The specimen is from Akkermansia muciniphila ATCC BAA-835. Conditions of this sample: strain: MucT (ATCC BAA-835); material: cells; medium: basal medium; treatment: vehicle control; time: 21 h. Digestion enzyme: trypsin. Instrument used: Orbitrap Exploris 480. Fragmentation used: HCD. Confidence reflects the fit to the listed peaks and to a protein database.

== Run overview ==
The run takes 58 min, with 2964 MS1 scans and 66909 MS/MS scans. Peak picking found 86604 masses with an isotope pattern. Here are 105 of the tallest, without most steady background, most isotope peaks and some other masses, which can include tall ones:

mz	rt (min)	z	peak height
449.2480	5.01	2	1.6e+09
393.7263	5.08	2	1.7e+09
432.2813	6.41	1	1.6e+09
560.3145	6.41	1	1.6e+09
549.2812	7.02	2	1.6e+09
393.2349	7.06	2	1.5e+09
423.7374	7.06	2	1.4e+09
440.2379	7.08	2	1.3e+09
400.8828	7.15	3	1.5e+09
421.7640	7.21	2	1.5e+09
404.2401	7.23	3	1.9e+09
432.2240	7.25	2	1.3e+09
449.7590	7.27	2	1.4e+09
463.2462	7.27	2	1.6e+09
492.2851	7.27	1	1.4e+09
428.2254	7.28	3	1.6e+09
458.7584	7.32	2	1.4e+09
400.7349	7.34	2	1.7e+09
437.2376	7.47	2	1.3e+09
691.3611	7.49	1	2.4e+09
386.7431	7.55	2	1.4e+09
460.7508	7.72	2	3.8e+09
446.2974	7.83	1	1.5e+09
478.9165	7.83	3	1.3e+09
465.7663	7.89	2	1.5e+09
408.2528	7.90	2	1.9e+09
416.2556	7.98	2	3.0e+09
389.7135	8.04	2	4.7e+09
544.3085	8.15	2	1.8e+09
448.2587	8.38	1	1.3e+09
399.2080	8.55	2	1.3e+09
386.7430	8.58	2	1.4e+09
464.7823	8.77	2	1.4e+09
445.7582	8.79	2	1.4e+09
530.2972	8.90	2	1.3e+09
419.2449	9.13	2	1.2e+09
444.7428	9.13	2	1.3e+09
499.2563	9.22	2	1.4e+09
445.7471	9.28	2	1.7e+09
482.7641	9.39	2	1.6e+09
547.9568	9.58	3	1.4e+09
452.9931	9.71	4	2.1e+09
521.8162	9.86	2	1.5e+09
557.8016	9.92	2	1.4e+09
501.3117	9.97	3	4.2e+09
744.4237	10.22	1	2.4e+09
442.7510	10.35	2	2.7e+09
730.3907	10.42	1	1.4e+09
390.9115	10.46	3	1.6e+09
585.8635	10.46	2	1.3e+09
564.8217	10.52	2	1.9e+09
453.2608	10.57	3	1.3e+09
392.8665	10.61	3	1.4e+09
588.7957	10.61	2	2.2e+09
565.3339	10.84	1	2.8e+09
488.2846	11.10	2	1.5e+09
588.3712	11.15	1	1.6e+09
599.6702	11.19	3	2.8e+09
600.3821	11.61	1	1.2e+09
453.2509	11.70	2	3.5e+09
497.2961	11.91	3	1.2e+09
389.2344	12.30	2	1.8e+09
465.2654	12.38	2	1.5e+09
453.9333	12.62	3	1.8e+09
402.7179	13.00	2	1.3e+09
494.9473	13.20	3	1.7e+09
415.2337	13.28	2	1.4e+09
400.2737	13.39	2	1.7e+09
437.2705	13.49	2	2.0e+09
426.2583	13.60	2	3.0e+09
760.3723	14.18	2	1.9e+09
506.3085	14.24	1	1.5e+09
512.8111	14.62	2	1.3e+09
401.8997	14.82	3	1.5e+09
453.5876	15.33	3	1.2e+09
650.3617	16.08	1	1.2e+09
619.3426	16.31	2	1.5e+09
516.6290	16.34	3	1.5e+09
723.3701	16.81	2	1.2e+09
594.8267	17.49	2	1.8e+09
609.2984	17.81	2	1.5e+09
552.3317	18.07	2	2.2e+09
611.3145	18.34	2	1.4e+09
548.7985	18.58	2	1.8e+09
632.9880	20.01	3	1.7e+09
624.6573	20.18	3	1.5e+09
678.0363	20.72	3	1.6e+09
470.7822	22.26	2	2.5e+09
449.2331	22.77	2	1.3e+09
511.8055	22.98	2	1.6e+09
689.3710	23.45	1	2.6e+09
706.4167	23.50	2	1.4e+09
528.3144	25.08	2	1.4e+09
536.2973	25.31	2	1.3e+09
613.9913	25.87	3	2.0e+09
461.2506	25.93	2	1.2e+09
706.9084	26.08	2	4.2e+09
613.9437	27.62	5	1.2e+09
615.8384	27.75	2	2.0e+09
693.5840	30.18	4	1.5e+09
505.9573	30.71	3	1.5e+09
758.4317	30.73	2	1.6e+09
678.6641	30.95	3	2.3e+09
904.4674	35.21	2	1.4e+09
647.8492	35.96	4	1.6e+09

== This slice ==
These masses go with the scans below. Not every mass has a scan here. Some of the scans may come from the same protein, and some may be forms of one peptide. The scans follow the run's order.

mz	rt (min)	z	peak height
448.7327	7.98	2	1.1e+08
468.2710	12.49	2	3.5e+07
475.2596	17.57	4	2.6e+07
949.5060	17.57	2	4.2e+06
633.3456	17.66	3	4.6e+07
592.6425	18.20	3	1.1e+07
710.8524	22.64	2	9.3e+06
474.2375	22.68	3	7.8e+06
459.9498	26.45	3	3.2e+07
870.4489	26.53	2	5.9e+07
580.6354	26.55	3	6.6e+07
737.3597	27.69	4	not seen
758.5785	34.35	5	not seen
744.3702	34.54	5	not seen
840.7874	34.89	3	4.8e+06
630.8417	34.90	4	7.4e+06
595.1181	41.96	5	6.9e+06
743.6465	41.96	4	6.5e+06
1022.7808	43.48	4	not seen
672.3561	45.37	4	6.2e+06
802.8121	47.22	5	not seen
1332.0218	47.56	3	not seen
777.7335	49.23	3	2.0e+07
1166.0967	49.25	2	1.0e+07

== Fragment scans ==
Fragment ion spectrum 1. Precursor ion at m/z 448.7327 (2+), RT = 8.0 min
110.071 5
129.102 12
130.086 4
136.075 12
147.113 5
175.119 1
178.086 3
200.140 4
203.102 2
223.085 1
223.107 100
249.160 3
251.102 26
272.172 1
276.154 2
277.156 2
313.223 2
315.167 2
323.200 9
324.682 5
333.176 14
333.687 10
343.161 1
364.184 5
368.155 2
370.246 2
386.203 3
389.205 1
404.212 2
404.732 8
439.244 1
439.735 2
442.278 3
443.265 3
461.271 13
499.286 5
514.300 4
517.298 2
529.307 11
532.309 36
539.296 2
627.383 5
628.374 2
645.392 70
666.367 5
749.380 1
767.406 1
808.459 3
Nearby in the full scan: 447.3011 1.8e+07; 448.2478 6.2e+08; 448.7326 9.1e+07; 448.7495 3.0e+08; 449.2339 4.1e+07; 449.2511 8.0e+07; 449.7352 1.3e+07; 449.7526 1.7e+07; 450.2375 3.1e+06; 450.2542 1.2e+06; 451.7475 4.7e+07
Best hit: TEHSGIPR, probability 90%
From: Aspartate carbamoyltransferase catalytic subunit (pyrB, B2ULR3)
Peak labels:
y1: 175.12
y2: 272.17
y4: 442.28
y5: 529.31
y6: 666.37
y6(2+): 333.69
b3: 368.16
y6-H2O(2+): 324.68
y7-H2O(2+): 389.21
a2: 203.10
p-H2O(2+): 439.74
H immonium: 110.07
Further peaks fit a co-eluting peptide: SYLAKGEK (2+), giving y1 147.11, b2 251.10, y2 276.15, y3 333.18, b3 364.18, y4 461.27, y5 532.31, y6 645.39, b7 749.38, y7 808.46

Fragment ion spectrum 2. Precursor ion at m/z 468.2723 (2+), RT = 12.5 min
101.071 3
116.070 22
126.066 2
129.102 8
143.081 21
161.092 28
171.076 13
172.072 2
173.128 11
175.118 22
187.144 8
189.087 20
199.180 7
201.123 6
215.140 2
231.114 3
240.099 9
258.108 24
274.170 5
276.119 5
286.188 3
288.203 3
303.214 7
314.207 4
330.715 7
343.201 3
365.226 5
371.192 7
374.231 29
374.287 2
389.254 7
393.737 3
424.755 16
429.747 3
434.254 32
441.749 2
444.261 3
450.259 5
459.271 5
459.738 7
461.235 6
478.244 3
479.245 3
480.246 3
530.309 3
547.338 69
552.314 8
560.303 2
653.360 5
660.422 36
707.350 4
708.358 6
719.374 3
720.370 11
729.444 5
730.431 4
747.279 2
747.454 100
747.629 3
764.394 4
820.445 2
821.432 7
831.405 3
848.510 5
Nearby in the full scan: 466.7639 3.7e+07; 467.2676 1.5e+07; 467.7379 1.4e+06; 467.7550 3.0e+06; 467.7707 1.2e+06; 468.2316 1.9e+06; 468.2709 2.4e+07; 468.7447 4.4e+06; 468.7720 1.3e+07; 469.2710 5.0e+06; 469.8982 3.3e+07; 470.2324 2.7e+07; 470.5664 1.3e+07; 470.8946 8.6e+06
Best hit: STSLLMKR, probability 99%
From: Aspartate carbamoyltransferase catalytic subunit (pyrB, B2ULR3)
Peak labels:
y1: 175.12
y2: 303.21
y3: 434.25
y4: 547.34
y4(2+): 274.17
y5: 660.42
y5(2+): 330.72
y6: 747.45
y6(2+): 374.23
y7: 848.51
y7(2+): 424.76
b2: 189.09
b3: 276.12
y2-NH3: 286.19
y4-NH3: 530.31
y6-H2O: 729.44
y6-NH3: 730.43
y6-H2O(2+): 365.23
b2-H2O: 171.08
b3-H2O: 258.11
b4-H2O: 371.19
a2: 161.09
SL-CO internal: 173.13
SL internal: 201.12
SLL internal: 314.21

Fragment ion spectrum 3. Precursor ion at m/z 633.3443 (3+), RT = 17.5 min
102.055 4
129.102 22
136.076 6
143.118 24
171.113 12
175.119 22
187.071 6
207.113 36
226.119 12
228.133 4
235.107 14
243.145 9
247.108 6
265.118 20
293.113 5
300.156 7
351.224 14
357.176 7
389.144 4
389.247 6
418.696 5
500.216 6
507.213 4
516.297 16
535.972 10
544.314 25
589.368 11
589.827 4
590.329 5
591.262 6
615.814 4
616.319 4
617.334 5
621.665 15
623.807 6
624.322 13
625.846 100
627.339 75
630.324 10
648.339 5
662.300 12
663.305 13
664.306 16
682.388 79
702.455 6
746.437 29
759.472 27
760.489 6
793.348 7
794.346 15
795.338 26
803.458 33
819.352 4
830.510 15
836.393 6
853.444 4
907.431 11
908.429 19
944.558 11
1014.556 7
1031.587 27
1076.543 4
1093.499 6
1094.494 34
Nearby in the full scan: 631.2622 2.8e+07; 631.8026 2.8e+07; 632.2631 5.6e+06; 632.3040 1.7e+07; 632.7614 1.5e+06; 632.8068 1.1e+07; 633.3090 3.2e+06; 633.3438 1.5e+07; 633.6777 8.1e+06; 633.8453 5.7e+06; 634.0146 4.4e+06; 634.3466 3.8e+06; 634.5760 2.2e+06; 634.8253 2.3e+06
Best hit: EYNKIYGVTEERLKR, probability 99%
From: Aspartate carbamoyltransferase catalytic subunit (pyrB, B2ULR3)
Peak labels:
y1: 175.12
y5(2+): 351.22
y9(2+): 544.31
y10(2+): 625.85
y11(2+): 682.39
y12(2+): 746.44
y13(2+): 803.46
y13(3+): 535.97
y14(3+): 590.33
b2: 293.11
b5: 648.34
y10-NH3(2+): 617.33
b3-H2O: 389.14
b5-H2O: 630.32
b14-H2O(2+): 853.44
a1: 102.06
a2: 265.12
p-H2O(3+): 627.34
NK internal: 243.15
Y immonium: 136.08

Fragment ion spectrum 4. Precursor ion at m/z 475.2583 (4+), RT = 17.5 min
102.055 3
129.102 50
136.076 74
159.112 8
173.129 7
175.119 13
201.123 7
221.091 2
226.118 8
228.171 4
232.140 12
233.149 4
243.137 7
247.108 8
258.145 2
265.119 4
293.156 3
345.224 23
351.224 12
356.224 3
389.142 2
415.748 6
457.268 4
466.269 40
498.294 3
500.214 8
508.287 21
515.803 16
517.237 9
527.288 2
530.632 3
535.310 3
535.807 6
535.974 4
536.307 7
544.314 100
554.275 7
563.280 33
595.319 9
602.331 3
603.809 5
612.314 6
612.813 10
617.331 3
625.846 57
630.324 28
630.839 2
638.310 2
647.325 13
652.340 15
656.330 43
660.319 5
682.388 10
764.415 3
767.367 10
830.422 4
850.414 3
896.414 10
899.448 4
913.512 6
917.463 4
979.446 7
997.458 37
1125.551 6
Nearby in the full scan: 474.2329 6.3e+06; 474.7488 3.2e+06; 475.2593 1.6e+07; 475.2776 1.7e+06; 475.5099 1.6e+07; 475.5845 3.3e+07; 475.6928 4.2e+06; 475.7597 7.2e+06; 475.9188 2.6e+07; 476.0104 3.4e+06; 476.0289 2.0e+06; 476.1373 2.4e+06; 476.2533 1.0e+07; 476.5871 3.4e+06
Same neutral mass as scan 3, at another charge and at about the same time. Shared peaks include scan 3's y1, y5(2+), y9(2+), y10(2+), y11(2+) and y13(3+).
Best hit: EYNKIYGVTEERLKR, probability 99%
From: Aspartate carbamoyltransferase catalytic subunit (pyrB, B2ULR3)
Peak labels:
y1: 175.12
y5(2+): 351.22
y6(2+): 415.75
y7(2+): 466.27
y8(2+): 515.80
y9(2+): 544.31
y10(2+): 625.85
y11(2+): 682.39
y13(3+): 535.97
y7-H2O(2+): 457.27
y9-H2O(2+): 535.31
y10-NH3(2+): 617.33
b3-H2O: 389.14
b4-H2O: 517.24
b5-H2O: 630.32
b7-H2O: 850.41
a1: 102.06
a2: 265.12
YG internal: 221.09
GVT internal: 258.15
Y immonium: 136.08
y13(3+) 13C: 536.31
Further peaks fit a co-eluting peptide: ISVKTEDGSYLGR (3+), giving b2 201.12, y2 232.14, y3 345.22, y4 508.29, y5 595.32, y6 652.34, y7 767.37, b8 830.42, y8 896.41, b9 917.46, y9 997.46, y10 1125.55

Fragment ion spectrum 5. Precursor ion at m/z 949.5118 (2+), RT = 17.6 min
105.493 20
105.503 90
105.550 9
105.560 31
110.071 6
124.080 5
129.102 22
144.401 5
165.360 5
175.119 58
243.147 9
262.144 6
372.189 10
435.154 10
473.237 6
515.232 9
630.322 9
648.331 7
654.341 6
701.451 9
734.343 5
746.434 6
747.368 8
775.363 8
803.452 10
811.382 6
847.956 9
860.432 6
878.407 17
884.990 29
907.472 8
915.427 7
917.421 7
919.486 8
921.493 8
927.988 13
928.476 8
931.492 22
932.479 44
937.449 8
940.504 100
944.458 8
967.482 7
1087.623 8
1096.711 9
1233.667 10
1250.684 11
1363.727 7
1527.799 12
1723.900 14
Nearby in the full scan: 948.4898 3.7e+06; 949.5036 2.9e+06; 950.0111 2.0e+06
The same neutral mass as scan 3, in a different charge state and at about the same time. Shared peaks include scan 3's b5, y1, y12(2+) and y13(2+).
Best hit: EYNKIYGVTEERLKR, probability 99%
From: Aspartate carbamoyltransferase catalytic subunit (pyrB, B2ULR3)
Peak labels:
y1: 175.12
y5: 701.45
y9: 1087.62
y10: 1250.68
y12(2+): 746.43
y13(2+): 803.45
y14(2+): 884.99
b5: 648.33
b8: 967.48
b14: 1723.90
y10-NH3: 1233.67
b5-H2O: 630.32
p-H2O(2+): 940.50

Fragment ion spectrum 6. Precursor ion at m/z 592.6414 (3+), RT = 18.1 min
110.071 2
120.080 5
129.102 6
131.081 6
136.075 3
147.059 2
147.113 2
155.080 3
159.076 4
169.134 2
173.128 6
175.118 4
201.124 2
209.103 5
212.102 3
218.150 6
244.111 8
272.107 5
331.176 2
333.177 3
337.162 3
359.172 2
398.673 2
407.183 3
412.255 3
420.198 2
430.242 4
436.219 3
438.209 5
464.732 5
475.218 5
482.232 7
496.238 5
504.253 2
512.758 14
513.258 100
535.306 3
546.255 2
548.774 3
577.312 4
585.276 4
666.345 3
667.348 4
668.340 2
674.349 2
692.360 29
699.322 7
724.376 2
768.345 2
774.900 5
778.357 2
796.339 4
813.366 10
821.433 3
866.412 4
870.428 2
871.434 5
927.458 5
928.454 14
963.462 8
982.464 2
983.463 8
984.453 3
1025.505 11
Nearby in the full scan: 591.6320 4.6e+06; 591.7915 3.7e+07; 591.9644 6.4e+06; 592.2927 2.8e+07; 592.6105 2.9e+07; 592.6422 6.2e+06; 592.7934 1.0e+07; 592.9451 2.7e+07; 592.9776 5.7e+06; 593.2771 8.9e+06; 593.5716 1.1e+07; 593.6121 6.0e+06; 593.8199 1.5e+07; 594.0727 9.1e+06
Best hit: VQKERQDAPFFPSAR, probability 90%
From: Aspartate carbamoyltransferase catalytic subunit (pyrB, B2ULR3)
Peak labels:
y1: 175.12
y4: 430.24
y5: 577.31
y6: 724.38
y7: 821.43
y9(2+): 504.25
y13(2+): 774.90
F immonium: 120.08

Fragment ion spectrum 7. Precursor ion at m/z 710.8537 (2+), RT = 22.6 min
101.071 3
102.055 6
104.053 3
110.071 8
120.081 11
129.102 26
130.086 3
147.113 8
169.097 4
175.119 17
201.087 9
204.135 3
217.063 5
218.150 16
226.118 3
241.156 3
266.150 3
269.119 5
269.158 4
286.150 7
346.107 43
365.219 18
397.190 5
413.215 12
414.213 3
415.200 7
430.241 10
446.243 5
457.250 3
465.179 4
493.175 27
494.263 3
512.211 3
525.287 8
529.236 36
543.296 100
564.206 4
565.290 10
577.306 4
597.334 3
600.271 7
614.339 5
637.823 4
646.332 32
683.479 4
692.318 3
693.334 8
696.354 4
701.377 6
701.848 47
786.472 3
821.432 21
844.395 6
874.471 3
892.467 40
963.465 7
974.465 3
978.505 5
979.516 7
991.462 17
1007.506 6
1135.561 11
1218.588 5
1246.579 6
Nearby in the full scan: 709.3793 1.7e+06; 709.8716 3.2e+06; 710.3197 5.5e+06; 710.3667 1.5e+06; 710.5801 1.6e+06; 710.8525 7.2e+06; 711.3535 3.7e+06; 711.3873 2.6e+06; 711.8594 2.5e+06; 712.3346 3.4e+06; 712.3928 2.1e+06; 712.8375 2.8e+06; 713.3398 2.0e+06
Relative to scan 6, the neutral mass is about 355.21 Da lighter. Recurring here: that scan's y1, y4, y5 and y7.
Best hit: ERQDAPFFPSAR, probability 99%
From: Aspartate carbamoyltransferase catalytic subunit (pyrB, B2ULR3)
Peak labels:
y1: 175.12
y4: 430.24
y5: 577.31
y7: 821.43
y8: 892.47
y9: 1007.51
y10: 1135.56
y11(2+): 646.33
b2: 286.15
b3: 414.21
b4: 529.24
b5: 600.27
b7: 844.40
b8: 991.46
b11: 1246.58
y4-NH3: 413.22
y11-NH3(2+): 637.82
b4-NH3: 512.21
a1: 102.06
a8: 963.47
a11: 1218.59
p-H2O(2+): 701.85
AP internal: 169.10
Q immonium: 101.07
F immonium: 120.08

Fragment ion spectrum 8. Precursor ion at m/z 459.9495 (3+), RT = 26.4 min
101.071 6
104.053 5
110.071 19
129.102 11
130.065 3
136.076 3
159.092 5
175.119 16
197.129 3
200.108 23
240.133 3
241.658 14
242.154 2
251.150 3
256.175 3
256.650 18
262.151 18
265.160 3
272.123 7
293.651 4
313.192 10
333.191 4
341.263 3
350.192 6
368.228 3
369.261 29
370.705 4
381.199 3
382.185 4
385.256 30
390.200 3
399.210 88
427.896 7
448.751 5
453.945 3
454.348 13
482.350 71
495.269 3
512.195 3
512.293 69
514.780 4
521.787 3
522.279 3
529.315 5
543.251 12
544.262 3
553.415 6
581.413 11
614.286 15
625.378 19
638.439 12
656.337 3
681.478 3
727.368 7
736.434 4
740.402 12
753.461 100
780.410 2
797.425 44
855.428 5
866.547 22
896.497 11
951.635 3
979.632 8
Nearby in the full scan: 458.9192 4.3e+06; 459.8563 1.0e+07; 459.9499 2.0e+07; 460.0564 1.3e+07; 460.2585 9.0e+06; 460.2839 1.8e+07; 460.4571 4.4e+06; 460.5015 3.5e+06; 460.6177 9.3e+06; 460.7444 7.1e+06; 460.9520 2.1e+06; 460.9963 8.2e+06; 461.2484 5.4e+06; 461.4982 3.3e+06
Best hit: RVLIVGDILHSR, probability 99%
From: Aspartate carbamoyltransferase catalytic subunit (pyrB, B2ULR3)
Peak labels:
y1: 175.12
y2: 262.15
y3: 399.21
y3(2+): 200.11
y4: 512.29
y4(2+): 256.65
y5: 625.38
y5(2+): 313.19
y6: 740.40
y6(2+): 370.71
y7: 797.43
y8: 896.50
y8(2+): 448.75
b2: 256.18
b3: 369.26
b4: 482.35
b5: 581.41
b6: 638.44
b7: 753.46
b8: 866.55
b9: 979.63
y3-H2O: 381.20
y3-NH3: 382.19
y4-NH3: 495.27
b7-NH3: 736.43
b7-H2O(2+): 368.23
a3: 341.26
a4: 454.35
a5: 553.42
a9: 951.64
p-H2O(3+): 453.95
LH internal: 251.15
VGD internal: 272.12
H immonium: 110.07
Further peaks fit a co-eluting peptide: AGREEALQMLEKKDTLPPIR (5+), giving y3 385.26, b5 543.25, b6 614.29, b7 727.37, b8 855.43

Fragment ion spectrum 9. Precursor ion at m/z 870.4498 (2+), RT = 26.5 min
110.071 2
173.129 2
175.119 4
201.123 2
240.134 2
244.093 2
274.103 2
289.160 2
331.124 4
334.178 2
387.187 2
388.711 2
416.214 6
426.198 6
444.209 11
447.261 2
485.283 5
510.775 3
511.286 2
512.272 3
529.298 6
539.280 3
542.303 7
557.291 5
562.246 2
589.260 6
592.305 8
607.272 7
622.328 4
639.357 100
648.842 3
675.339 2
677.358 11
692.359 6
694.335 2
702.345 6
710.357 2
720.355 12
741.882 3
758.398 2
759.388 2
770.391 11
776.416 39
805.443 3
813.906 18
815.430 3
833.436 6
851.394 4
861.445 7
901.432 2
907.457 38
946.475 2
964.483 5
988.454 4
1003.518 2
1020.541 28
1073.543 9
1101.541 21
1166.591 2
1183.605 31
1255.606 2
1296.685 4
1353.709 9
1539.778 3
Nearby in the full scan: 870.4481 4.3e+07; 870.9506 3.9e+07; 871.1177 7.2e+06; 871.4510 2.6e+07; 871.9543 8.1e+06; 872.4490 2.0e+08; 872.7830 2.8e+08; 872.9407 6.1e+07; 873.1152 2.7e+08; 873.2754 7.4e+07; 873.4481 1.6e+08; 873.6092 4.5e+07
Best hit: ISGEGLYIMHPGPVNR, probability 99%
From: Aspartate carbamoyltransferase catalytic subunit (pyrB, B2ULR3)
Peak labels:
y1: 175.12
y2: 289.16
y4: 485.28
y5: 542.30
y6: 639.36
y7: 776.42
y8: 907.46
y9: 1020.54
y9(2+): 510.78
y10: 1183.61
y10(2+): 592.31
y11: 1296.69
y11(2+): 648.84
y12: 1353.71
y12(2+): 677.36
y13(2+): 741.88
y14: 1539.78
y14(2+): 770.39
y15(2+): 813.91
b2: 201.12
b4: 387.19
b5: 444.21
b6: 557.29
b7: 720.36
b8: 833.44
b9: 964.48
b10: 1101.54
b12: 1255.61
y6-NH3: 622.33
y7-NH3: 759.39
y9-NH3: 1003.52
b3-H2O: 240.13
b5-H2O: 426.20
b6-H2O: 539.28
b7-H2O: 702.35
b8-H2O: 815.43
b9-H2O: 946.48
a2: 173.13
a5: 416.21
a6: 529.30
a7: 692.36
a8: 805.44
a10: 1073.54
p-H2O(2+): 861.45
GEG internal: 244.09
SGE internal: 274.10
SGEG internal: 331.12
GLY internal: 334.18
GLYI internal: 447.26
H immonium: 110.07

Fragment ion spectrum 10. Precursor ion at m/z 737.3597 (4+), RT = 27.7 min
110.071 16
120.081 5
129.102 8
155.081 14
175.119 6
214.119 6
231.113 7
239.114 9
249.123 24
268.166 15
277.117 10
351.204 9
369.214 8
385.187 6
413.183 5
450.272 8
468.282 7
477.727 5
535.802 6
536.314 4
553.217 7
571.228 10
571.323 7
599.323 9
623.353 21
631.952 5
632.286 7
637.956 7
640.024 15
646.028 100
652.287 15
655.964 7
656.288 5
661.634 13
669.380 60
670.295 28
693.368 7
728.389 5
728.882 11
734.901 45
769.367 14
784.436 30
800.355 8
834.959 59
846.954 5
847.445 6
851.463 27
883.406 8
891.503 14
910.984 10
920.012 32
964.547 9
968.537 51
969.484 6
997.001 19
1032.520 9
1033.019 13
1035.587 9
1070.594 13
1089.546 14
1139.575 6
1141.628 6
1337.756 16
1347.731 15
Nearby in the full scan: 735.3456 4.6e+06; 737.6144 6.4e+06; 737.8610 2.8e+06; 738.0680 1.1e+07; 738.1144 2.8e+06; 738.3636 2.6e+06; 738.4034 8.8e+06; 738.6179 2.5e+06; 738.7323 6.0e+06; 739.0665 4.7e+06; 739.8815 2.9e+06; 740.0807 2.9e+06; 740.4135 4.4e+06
Best hit: HTC[+71.0371]ASVVNAGDGAHAHPSQALLDSFTIR, probability 70%
From: Aspartate carbamoyltransferase catalytic subunit (pyrB, B2ULR3), if the peptide is right
Peak labels:
y1: 175.12
y4: 536.31
y5: 623.35
y7: 851.46
y8: 964.55
y9: 1035.59
y12: 1347.73
y15(2+): 846.95
y17(2+): 910.98
y19(2+): 997.00
y20(2+): 1032.52
y21(2+): 1089.55
b2: 239.11
b5: 571.23
b6: 670.30
b7: 769.37
b7(2+): 385.19
b8: 883.41
b9(2+): 477.73
b16(2+): 800.36
b19(3+): 637.96
b20(3+): 661.63
b5-H2O: 553.22
b5-H2O(2+): 277.12
b6-H2O: 652.29
H immonium: 110.07
F immonium: 120.08
y20(2+) 13C: 1033.02

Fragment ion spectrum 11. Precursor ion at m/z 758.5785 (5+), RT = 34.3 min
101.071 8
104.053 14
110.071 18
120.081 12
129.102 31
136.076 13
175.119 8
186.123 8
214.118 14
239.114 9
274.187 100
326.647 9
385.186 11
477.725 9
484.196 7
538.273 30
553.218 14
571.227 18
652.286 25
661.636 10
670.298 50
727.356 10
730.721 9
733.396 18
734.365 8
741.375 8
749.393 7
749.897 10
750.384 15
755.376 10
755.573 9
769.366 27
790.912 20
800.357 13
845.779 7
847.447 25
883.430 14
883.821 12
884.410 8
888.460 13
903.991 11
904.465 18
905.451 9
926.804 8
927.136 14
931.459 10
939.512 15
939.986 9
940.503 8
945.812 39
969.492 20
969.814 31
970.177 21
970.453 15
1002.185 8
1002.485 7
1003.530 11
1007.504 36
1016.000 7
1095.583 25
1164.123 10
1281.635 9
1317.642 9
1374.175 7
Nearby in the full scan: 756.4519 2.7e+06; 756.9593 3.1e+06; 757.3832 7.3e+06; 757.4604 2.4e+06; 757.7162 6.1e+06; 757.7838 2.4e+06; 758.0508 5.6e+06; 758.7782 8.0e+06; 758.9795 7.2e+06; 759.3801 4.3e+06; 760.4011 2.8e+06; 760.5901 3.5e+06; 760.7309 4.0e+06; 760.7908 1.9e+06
Best hit: HTC[+71.0371]ASVVNAGDGAHAHPSQALLDSFTIREVFPDVR, probability 70%
From: Aspartate carbamoyltransferase catalytic subunit (pyrB, B2ULR3), if the peptide is right
Peak labels:
y1: 175.12
y2: 274.19
y12(2+): 733.40
y13(2+): 790.91
y14(2+): 847.45
y15(2+): 903.99
y16(2+): 939.51
y17(2+): 1003.53
y19(2+): 1095.58
y19(3+): 730.72
y20(2+): 1164.12
y22(3+): 845.78
y24(3+): 888.46
y25(3+): 926.80
y26(3+): 945.81
y27(3+): 969.49
y28(3+): 1007.50
b2: 239.11
b4: 484.20
b5: 571.23
b6: 670.30
b7: 769.37
b7(2+): 385.19
b9(2+): 477.73
b16(2+): 800.36
b20(3+): 661.64
b5-H2O: 553.22
b6-H2O: 652.29
b6-H2O(2+): 326.65
a7: 741.38
VN-CO internal: 186.12
VN internal: 214.12
Q immonium: 101.07
H immonium: 110.07
F immonium: 120.08
y25(3+) 13C: 927.14

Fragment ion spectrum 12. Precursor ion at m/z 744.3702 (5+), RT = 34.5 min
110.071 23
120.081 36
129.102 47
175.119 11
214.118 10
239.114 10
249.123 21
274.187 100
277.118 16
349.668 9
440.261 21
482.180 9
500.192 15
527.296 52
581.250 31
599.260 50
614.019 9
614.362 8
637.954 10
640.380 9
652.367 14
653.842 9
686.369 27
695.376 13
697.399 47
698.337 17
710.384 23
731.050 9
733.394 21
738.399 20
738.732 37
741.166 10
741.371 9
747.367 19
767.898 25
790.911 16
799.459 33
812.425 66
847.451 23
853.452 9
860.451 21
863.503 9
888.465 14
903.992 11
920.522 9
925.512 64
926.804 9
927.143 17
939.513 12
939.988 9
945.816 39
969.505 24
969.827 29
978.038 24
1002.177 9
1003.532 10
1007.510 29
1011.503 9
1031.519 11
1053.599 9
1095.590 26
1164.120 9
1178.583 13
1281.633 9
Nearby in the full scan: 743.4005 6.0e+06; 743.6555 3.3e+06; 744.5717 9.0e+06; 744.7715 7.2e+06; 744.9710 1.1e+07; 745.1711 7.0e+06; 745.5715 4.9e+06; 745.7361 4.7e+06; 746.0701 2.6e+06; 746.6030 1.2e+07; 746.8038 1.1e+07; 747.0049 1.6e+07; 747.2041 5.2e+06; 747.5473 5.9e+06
Best hit: HTCASVVNAGDGAHAHPSQALLDSFTIREVFPDVR, probability 99%
From: Aspartate carbamoyltransferase catalytic subunit (pyrB, B2ULR3)
Peak labels:
y1: 175.12
y2: 274.19
y12(2+): 733.39
y13(2+): 790.91
y14(2+): 847.45
y15(2+): 903.99
y16(2+): 939.51
y17(2+): 1003.53
y19(2+): 1095.59
y20(2+): 1164.12
y24(3+): 888.47
y25(3+): 926.80
y26(3+): 945.82
y27(3+): 969.51
y28(3+): 1007.51
b2: 239.11
b5: 500.19
b6: 599.26
b7: 698.34
b7(2+): 349.67
b20(3+): 637.95
b5-H2O: 482.18
b6-H2O: 581.25
VN internal: 214.12
FT internal: 249.12
H immonium: 110.07
F immonium: 120.08
y25(3+) 13C: 927.14

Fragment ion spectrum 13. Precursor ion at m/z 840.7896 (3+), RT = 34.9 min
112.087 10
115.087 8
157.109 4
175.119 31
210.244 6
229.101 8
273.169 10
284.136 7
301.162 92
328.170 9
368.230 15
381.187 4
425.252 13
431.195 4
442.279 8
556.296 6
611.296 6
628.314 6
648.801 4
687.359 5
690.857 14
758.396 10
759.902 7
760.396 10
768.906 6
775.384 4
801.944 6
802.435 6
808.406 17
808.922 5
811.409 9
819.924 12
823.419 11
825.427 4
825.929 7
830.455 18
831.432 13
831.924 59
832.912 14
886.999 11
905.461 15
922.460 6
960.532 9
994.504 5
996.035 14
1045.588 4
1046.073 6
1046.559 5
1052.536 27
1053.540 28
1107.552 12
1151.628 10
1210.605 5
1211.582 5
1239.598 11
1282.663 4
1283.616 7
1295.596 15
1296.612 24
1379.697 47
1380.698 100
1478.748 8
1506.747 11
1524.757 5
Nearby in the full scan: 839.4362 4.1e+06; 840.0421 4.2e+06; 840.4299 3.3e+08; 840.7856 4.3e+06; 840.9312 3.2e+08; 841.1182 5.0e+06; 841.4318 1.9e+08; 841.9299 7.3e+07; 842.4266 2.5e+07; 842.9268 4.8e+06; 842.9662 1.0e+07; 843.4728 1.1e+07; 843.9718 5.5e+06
Best hit: LGMEVAFLGPGSLVPRTEHSGIPR, probability 90%
From: Aspartate carbamoyltransferase catalytic subunit (pyrB, B2ULR3)
Peak labels:
y1: 175.12
y4: 442.28
y15(2+): 801.94
y16(2+): 830.46
y17(2+): 887.00
y18(2+): 960.53
y19(2+): 996.04
y20(2+): 1045.59
b4: 431.20
y1-H2O: 157.11
y3-NH3: 368.23
y4-NH3: 425.25
R-NH3 immonium: 112.09

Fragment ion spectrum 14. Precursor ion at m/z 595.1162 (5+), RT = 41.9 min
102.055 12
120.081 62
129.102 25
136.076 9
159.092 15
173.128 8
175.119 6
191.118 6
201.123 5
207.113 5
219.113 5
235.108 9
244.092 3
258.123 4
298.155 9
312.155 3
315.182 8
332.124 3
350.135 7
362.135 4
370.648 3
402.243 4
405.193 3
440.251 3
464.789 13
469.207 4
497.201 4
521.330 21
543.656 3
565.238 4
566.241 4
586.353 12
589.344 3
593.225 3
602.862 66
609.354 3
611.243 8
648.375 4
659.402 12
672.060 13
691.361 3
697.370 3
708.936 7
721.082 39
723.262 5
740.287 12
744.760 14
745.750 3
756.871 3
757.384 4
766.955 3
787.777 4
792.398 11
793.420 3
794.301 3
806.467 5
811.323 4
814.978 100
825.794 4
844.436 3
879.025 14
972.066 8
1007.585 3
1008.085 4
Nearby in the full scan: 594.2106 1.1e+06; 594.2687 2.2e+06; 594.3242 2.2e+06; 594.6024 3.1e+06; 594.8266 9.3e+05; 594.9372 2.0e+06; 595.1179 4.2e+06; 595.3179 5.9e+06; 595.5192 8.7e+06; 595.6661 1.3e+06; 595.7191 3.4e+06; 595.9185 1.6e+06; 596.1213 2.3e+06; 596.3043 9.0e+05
Best hit: FSDFNEAFAWKPDVIYLLRVQKER, probability 99%
From: Aspartate carbamoyltransferase catalytic subunit (pyrB, B2ULR3)
Peak labels:
y1: 175.12
y7(2+): 464.79
y8(2+): 521.33
y9(2+): 602.86
y9(3+): 402.24
y10(2+): 659.40
y11(2+): 708.94
y13(2+): 814.98
y13(3+): 543.66
y14(2+): 879.03
y14(3+): 586.35
y15(2+): 972.07
y15(3+): 648.38
y16(2+): 1007.59
y16(3+): 672.06
y17(3+): 721.08
y18(3+): 744.76
y19(3+): 787.78
y20(3+): 825.79
b2: 235.11
b3: 350.14
b4: 497.20
b5: 611.24
b6: 740.29
b7: 811.32
y13-NH3(2+): 806.47
b3-H2O: 332.12
b6-NH3: 723.26
b7-NH3: 794.30
a2: 207.11
a4: 469.21
AF-CO internal: 191.12
AF internal: 219.11
NE internal: 244.09
AW internal: 258.12
PDV internal: 312.16
WK internal: 315.18
FAW internal: 405.19
KPDV internal: 440.25
E immonium: 102.06
F immonium: 120.08
Y immonium: 136.08
W immonium: 159.09
y16(2+) 13C: 1008.09

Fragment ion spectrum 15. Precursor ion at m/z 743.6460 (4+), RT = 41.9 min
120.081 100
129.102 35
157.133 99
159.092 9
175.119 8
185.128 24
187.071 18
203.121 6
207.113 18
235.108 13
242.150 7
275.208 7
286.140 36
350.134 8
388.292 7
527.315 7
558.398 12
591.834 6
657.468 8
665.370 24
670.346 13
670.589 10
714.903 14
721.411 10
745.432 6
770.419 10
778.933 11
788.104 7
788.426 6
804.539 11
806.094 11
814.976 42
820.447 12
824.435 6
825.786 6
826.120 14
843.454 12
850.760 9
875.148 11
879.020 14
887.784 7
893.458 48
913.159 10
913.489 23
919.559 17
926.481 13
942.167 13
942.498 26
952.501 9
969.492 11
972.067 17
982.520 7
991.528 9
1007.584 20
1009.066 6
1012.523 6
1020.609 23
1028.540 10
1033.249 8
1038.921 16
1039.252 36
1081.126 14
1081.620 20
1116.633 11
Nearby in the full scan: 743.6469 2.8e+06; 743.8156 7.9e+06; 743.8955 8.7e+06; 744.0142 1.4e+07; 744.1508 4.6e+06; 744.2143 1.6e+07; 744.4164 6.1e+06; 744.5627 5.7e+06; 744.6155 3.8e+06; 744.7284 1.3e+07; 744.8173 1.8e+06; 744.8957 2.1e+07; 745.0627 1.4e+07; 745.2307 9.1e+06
The same neutral mass as scan 14, at another charge and at about the same time. The peaks in common include scan 14's b2, b3, y1, y13(2+), y14(2+), y15(2+), y16(2+) and y20(3+).
Best hit: FSDFNEAFAWKPDVIYLLRVQKER, probability 90%
From: Aspartate carbamoyltransferase catalytic subunit (pyrB, B2ULR3)
Peak labels:
y1: 175.12
y13(2+): 814.98
y14(2+): 879.02
y15(2+): 972.07
y16(2+): 1007.58
y17(2+): 1081.13
y18(2+): 1116.63
y20(3+): 825.79
y22(3+): 913.16
y23(3+): 942.17
b2: 235.11
b3: 350.13
a2: 207.11
F immonium: 120.08
W immonium: 159.09
y20(3+) 13C: 826.12
y22(3+) 13C: 913.49
y23(3+) 13C: 942.50
y17(2+) 13C: 1081.62
Further peaks fit a co-eluting peptide: AIGEVMPNLKGSLNGASFRVPTPTGSLTDFVAVLKK (5+), giving b2 185.13, b3 242.15, y2 275.21, y3 388.29, y5 558.40, y6 657.47, y7 804.54, y8 919.56, y9 1020.61

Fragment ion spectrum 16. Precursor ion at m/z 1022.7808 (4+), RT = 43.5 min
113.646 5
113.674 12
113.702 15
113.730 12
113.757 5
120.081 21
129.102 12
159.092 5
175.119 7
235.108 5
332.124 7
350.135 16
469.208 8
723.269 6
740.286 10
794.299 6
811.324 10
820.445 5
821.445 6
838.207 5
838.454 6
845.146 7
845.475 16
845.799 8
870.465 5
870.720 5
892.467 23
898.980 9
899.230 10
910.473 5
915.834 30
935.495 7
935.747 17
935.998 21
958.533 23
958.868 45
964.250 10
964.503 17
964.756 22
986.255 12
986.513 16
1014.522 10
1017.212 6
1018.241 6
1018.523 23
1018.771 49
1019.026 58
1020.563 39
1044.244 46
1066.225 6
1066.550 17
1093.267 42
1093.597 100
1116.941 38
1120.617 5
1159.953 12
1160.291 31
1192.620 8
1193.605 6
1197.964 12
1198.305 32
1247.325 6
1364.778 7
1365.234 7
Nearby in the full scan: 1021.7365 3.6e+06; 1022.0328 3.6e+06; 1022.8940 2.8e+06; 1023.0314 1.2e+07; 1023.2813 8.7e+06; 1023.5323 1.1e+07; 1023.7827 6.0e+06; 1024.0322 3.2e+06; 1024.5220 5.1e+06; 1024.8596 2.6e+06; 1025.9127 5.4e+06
Relative to scan 15, this peptide measures about 1116.54 Da heavier. Recurring here: that scan's b2, b3 and y1. Moved by the same mass, divided by the ion's charge: scan 15's y20(3+) to 1197.96 (y30(3+) here).
Best hit: FSDFNEAFAWKPDVIYLLRVQKERQDAPFFPSAR, probability 90%
From: Aspartate carbamoyltransferase catalytic subunit (pyrB, B2ULR3)
Peak labels:
y1: 175.12
y7: 821.45
y8: 892.47
y21(3+): 845.15
y23(3+): 915.83
y24(3+): 958.53
y25(3+): 1020.56
y26(3+): 1044.24
y27(3+): 1093.27
y28(3+): 1116.94
y29(3+): 1159.95
y30(3+): 1197.96
y31(4+): 935.50
y32(4+): 964.25
b2: 235.11
b3: 350.14
b6: 740.29
b7: 811.32
b26(3+): 1066.23
b3-H2O: 332.12
b6-NH3: 723.27
b7-NH3: 794.30
p-NH3(4+): 1018.52
F immonium: 120.08
W immonium: 159.09
y21(3+) 13C: 845.48
y31(4+) 13C: 935.75
y31(4+) 13C2: 936.00
y24(3+) 13C: 958.87
y32(4+) 13C: 964.50
y32(4+) 13C2: 964.76
p-NH3(4+) 13C: 1018.77
p-NH3(4+) 13C2: 1019.03
b26(3+) 13C: 1066.55
y27(3+) 13C: 1093.60
y29(3+) 13C: 1160.29
y30(3+) 13C: 1198.31

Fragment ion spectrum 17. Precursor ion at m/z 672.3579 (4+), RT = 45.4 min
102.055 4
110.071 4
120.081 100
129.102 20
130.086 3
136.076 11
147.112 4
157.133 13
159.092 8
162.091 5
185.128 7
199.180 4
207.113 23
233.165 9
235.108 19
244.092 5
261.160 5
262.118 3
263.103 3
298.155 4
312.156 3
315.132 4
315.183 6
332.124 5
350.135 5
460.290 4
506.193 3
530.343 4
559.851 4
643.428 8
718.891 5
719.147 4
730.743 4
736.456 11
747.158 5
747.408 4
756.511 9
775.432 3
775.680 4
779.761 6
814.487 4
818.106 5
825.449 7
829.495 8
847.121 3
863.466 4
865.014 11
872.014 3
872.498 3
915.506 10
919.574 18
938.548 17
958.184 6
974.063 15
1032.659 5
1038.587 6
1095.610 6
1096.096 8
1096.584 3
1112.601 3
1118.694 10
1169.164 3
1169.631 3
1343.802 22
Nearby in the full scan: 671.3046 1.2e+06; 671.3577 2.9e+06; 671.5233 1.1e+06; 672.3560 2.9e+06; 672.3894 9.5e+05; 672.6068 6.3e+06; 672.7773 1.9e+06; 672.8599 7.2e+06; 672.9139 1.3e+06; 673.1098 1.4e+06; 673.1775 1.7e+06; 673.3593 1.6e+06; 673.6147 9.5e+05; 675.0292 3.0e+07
Against scan 14, the neutral mass is about 285.14 Da lighter. The peaks in common include that scan's b2 and b3. Shifted by that mass, divided by the ion's charge: scan 14's y9(2+) to 460.29 (y7(2+) here), y14(2+) to 736.46 (y12(2+) here), y15(2+) to 829.50 (y13(2+) here), y16(2+) to 865.01 (y14(2+) here), y20(3+) to 730.74 (y18(3+) here).
Best hit: FSDFNEAFAWKPDVIYLLRVQK, probability 99%
From: Aspartate carbamoyltransferase catalytic subunit (pyrB, B2ULR3)
Peak labels:
y1: 147.11
y4: 530.34
y5: 643.43
y6: 756.51
y7: 919.57
y7(2+): 460.29
y8: 1032.66
y11: 1343.80
y12(2+): 736.46
y13(2+): 829.50
y14(2+): 865.01
y15(2+): 938.55
y16(2+): 974.06
y17(2+): 1038.59
y18(2+): 1095.61
y18(3+): 730.74
y19(3+): 779.76
y20(3+): 818.11
y21(3+): 847.12
b2: 235.11
b3: 350.14
y1-H2O: 129.10
y1-NH3: 130.09
b3-H2O: 332.12
a2: 207.11
NE internal: 244.09
FN internal: 262.12
DF internal: 263.10
PDV internal: 312.16
NEA internal: 315.13
WK internal: 315.18
E immonium: 102.06
F immonium: 120.08
Y immonium: 136.08
W immonium: 159.09

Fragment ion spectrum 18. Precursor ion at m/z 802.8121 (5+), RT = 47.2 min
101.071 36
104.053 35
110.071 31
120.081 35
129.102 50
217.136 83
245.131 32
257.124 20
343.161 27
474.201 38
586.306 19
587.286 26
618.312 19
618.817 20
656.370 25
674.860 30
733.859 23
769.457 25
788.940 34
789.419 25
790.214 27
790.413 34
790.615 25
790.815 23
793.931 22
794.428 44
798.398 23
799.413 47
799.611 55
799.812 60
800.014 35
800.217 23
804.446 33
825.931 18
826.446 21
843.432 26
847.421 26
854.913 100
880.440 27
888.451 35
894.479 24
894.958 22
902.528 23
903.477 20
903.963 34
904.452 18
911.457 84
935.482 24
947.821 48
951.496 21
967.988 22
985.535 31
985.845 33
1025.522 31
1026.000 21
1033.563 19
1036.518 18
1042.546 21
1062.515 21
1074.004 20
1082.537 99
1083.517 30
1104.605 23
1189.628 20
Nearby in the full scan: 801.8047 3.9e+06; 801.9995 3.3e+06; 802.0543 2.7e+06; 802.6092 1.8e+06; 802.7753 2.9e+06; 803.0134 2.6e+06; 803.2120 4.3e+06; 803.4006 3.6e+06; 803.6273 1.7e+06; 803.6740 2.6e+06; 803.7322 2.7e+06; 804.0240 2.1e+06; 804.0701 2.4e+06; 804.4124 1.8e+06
Best hit: M[+15.9949]NHPRKDLLNISSLTDEEIHTLLDSAGPMKELFTK, probability 60%
From: Aspartate carbamoyltransferase catalytic subunit (pyrB, B2ULR3), if the peptide is right
Peak labels:
y15(2+): 825.93
y16(2+): 894.48
b10(2+): 618.31
b11(2+): 674.86
b29(3+): 1082.54
y1-H2O: 129.10
p-NH3(5+): 799.41
M immonium: 104.05
H immonium: 110.07
F immonium: 120.08
b10(2+) 13C: 618.82
p-NH3(5+) 13C: 799.61
p-NH3(5+) 13C2: 799.81
p-NH3(5+) 13C3: 800.01

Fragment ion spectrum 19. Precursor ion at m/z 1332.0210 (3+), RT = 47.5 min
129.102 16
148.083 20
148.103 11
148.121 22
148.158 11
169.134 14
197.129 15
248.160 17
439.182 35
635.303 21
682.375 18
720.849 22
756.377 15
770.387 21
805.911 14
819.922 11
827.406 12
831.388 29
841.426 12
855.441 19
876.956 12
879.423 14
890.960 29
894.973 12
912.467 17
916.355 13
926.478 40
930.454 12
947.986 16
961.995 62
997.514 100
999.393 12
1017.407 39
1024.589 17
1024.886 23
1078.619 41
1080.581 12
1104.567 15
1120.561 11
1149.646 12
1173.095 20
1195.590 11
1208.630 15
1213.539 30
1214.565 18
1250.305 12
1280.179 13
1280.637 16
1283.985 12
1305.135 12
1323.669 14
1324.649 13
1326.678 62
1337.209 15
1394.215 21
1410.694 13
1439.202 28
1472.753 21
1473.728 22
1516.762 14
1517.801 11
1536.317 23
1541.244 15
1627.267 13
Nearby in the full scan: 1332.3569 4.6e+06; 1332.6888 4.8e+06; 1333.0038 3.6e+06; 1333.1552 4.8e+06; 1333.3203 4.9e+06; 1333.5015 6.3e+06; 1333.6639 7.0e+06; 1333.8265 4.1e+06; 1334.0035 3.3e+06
Best hit: MNHPRKDLLNISSLTDEEIHTLLDSAGPMKELFTK, probability 60%
From: Aspartate carbamoyltransferase catalytic subunit (pyrB, B2ULR3), if the peptide is right
Peak labels:
y2: 248.16
y11: 1208.63
y12: 1323.67
b7: 879.42
b26(2+): 1472.75
y1-H2O: 129.10
y10-NH3: 1104.57
b28-NH3(2+): 1541.24

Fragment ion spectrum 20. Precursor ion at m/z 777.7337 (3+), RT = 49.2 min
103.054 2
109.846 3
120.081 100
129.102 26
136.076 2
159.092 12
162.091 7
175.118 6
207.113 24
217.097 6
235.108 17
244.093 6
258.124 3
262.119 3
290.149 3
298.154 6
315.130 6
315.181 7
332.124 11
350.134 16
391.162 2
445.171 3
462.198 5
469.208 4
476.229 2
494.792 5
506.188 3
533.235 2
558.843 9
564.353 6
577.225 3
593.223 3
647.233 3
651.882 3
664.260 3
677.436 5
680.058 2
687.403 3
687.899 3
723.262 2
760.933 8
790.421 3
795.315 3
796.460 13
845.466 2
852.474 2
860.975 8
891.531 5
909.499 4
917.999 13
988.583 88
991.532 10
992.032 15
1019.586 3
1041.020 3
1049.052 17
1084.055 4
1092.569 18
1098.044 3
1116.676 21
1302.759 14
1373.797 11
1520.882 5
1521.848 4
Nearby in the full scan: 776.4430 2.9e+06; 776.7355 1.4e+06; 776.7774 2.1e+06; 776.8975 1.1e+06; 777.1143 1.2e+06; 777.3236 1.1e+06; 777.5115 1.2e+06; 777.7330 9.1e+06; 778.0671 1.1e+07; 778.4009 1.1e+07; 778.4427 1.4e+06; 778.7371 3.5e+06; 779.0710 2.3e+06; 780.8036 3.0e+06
Relative to scan 17, this peptide measures about 355.22 Da lighter. Shared peaks include scan 17's b2 and b3. Shifted by that mass, divided by the ion's charge: that scan's y4 to 175.12 (y1 here), y7 to 564.35 (y4 here), y8 to 677.44 (y5 here), y11 to 988.58 (y8 here), y12(2+) to 558.84 (y9(2+) here).
Best hit: FSDFNEAFAWKPDVIYLLR, probability 99%
From: Aspartate carbamoyltransferase catalytic subunit (pyrB, B2ULR3)
Peak labels:
y1: 175.12
y4: 564.35
y5: 677.44
y7: 891.53
y8: 988.58
y8(2+): 494.79
y9: 1116.68
y9(2+): 558.84
y10: 1302.76
y10(2+): 651.88
y11: 1373.80
y11(2+): 687.40
y12(2+): 760.93
y13(2+): 796.46
y14(2+): 860.98
y15(2+): 918.00
y16(2+): 991.53
y17(2+): 1049.05
y18(2+): 1092.57
b2: 235.11
b3: 350.13
y18-NH3(2+): 1084.06
b2-H2O: 217.10
b3-H2O: 332.12
b6-NH3: 723.26
a2: 207.11
NE internal: 244.09
AW internal: 258.12
FN internal: 262.12
AFA internal: 290.15
NEA internal: 315.13
WK internal: 315.18
FNE internal: 391.16
FNEA internal: 462.20
AFAW internal: 476.23
DFNE internal: 506.19
F immonium: 120.08
Y immonium: 136.08
W immonium: 159.09
y11(2+) 13C: 687.90
y16(2+) 13C: 992.03

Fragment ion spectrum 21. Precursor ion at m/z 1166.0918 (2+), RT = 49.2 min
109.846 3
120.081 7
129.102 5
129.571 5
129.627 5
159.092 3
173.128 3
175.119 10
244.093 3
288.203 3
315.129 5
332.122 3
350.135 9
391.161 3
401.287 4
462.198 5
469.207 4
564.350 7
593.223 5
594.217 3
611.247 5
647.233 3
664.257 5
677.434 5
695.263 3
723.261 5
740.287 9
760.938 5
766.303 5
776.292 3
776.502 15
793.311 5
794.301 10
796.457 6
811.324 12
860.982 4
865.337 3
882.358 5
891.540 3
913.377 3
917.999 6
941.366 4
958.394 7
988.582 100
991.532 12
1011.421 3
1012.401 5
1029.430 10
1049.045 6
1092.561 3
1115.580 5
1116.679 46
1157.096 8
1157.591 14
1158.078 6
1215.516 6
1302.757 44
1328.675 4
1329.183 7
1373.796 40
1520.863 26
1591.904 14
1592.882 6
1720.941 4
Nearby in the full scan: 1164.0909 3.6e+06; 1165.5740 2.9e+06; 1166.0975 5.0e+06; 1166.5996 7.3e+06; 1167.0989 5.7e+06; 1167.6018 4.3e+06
Same neutral mass as scan 20, at another charge and at about the same time. Recurring here: scan 20's y11, y12(2+), y13(2+), y14(2+), y15(2+), y16(2+), y17(2+) and y18(2+).
Best hit: FSDFNEAFAWKPDVIYLLR, probability 99%
From: Aspartate carbamoyltransferase catalytic subunit (pyrB, B2ULR3)
Peak labels:
y1: 175.12
y2: 288.20
y3: 401.29
y4: 564.35
y5: 677.43
y6: 776.50
y8: 988.58
y9: 1116.68
y10: 1302.76
y11: 1373.80
y12: 1520.86
y12(2+): 760.94
y13: 1591.90
y13(2+): 796.46
y14: 1720.94
y14(2+): 860.98
y15(2+): 918.00
y16(2+): 991.53
y17(2+): 1049.05
y18(2+): 1092.56
b3: 350.14
b5: 611.25
b6: 740.29
b7: 811.32
b8: 958.39
b9: 1029.43
b10: 1215.52
b3-H2O: 332.12
b5-NH3: 594.22
b6-NH3: 723.26
b7-H2O: 793.31
b7-NH3: 794.30
b8-NH3: 941.37
b9-H2O: 1011.42
b9-NH3: 1012.40
p-H2O(2+): 1157.10
p-NH3(2+): 1157.59
NE internal: 244.09
NEA internal: 315.13
FNE internal: 391.16
FNEA internal: 462.20
F immonium: 120.08
W immonium: 159.09

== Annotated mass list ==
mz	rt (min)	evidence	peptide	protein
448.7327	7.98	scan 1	TEHSGIPR	pyrB
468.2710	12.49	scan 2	STSLLMKR	pyrB
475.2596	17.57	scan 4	EYNKIYGVTEERLKR	pyrB
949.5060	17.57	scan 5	EYNKIYGVTEERLKR	pyrB
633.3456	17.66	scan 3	EYNKIYGVTEERLKR	pyrB
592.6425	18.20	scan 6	VQKERQDAPFFPSAR	pyrB
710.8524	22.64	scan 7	ERQDAPFFPSAR	pyrB
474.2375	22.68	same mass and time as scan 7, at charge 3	ERQDAPFFPSAR	pyrB
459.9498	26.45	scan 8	RVLIVGDILHSR	pyrB
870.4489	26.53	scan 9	ISGEGLYIMHPGPVNR	pyrB
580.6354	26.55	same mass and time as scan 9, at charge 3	ISGEGLYIMHPGPVNR	pyrB
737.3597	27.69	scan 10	HTC[+71.0371]ASVVNAGDGAHAHPSQALLDSFTIR (uncertain)	pyrB, if the peptide is right
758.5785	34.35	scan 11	HTC[+71.0371]ASVVNAGDGAHAHPSQALLDSFTIREVFPDVR (uncertain)	pyrB, if the peptide is right
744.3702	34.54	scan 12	HTCASVVNAGDGAHAHPSQALLDSFTIREVFPDVR	pyrB
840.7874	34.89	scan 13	LGMEVAFLGPGSLVPRTEHSGIPR	pyrB
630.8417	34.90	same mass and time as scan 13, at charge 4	LGMEVAFLGPGSLVPRTEHSGIPR	pyrB
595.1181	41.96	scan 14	FSDFNEAFAWKPDVIYLLRVQKER	pyrB
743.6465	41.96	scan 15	FSDFNEAFAWKPDVIYLLRVQKER	pyrB
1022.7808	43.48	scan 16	FSDFNEAFAWKPDVIYLLRVQKERQDAPFFPSAR	pyrB
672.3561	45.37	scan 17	FSDFNEAFAWKPDVIYLLRVQK	pyrB
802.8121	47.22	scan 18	M[+15.9949]NHPRKDLLNISSLTDEEIHTLLDSAGPMKELFTK (uncertain)	pyrB, if the peptide is right
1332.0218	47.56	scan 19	MNHPRKDLLNISSLTDEEIHTLLDSAGPMKELFTK (uncertain)	pyrB, if the peptide is right
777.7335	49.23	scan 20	FSDFNEAFAWKPDVIYLLR	pyrB
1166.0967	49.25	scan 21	FSDFNEAFAWKPDVIYLLR	pyrB

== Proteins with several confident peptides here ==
- Scans 1, 2, 3, 4, 5, 6, 7, 8, 9, 12, 13, 14, 15, 16, 17, 20 and 21: 13 peptides of Aspartate carbamoyltransferase catalytic subunit (pyrB, B2ULR3). These scans cover residues 121-155, 158-169 and 173-269 of its 309 residues. Scans 10, 11, 18 and 19 may belong here too.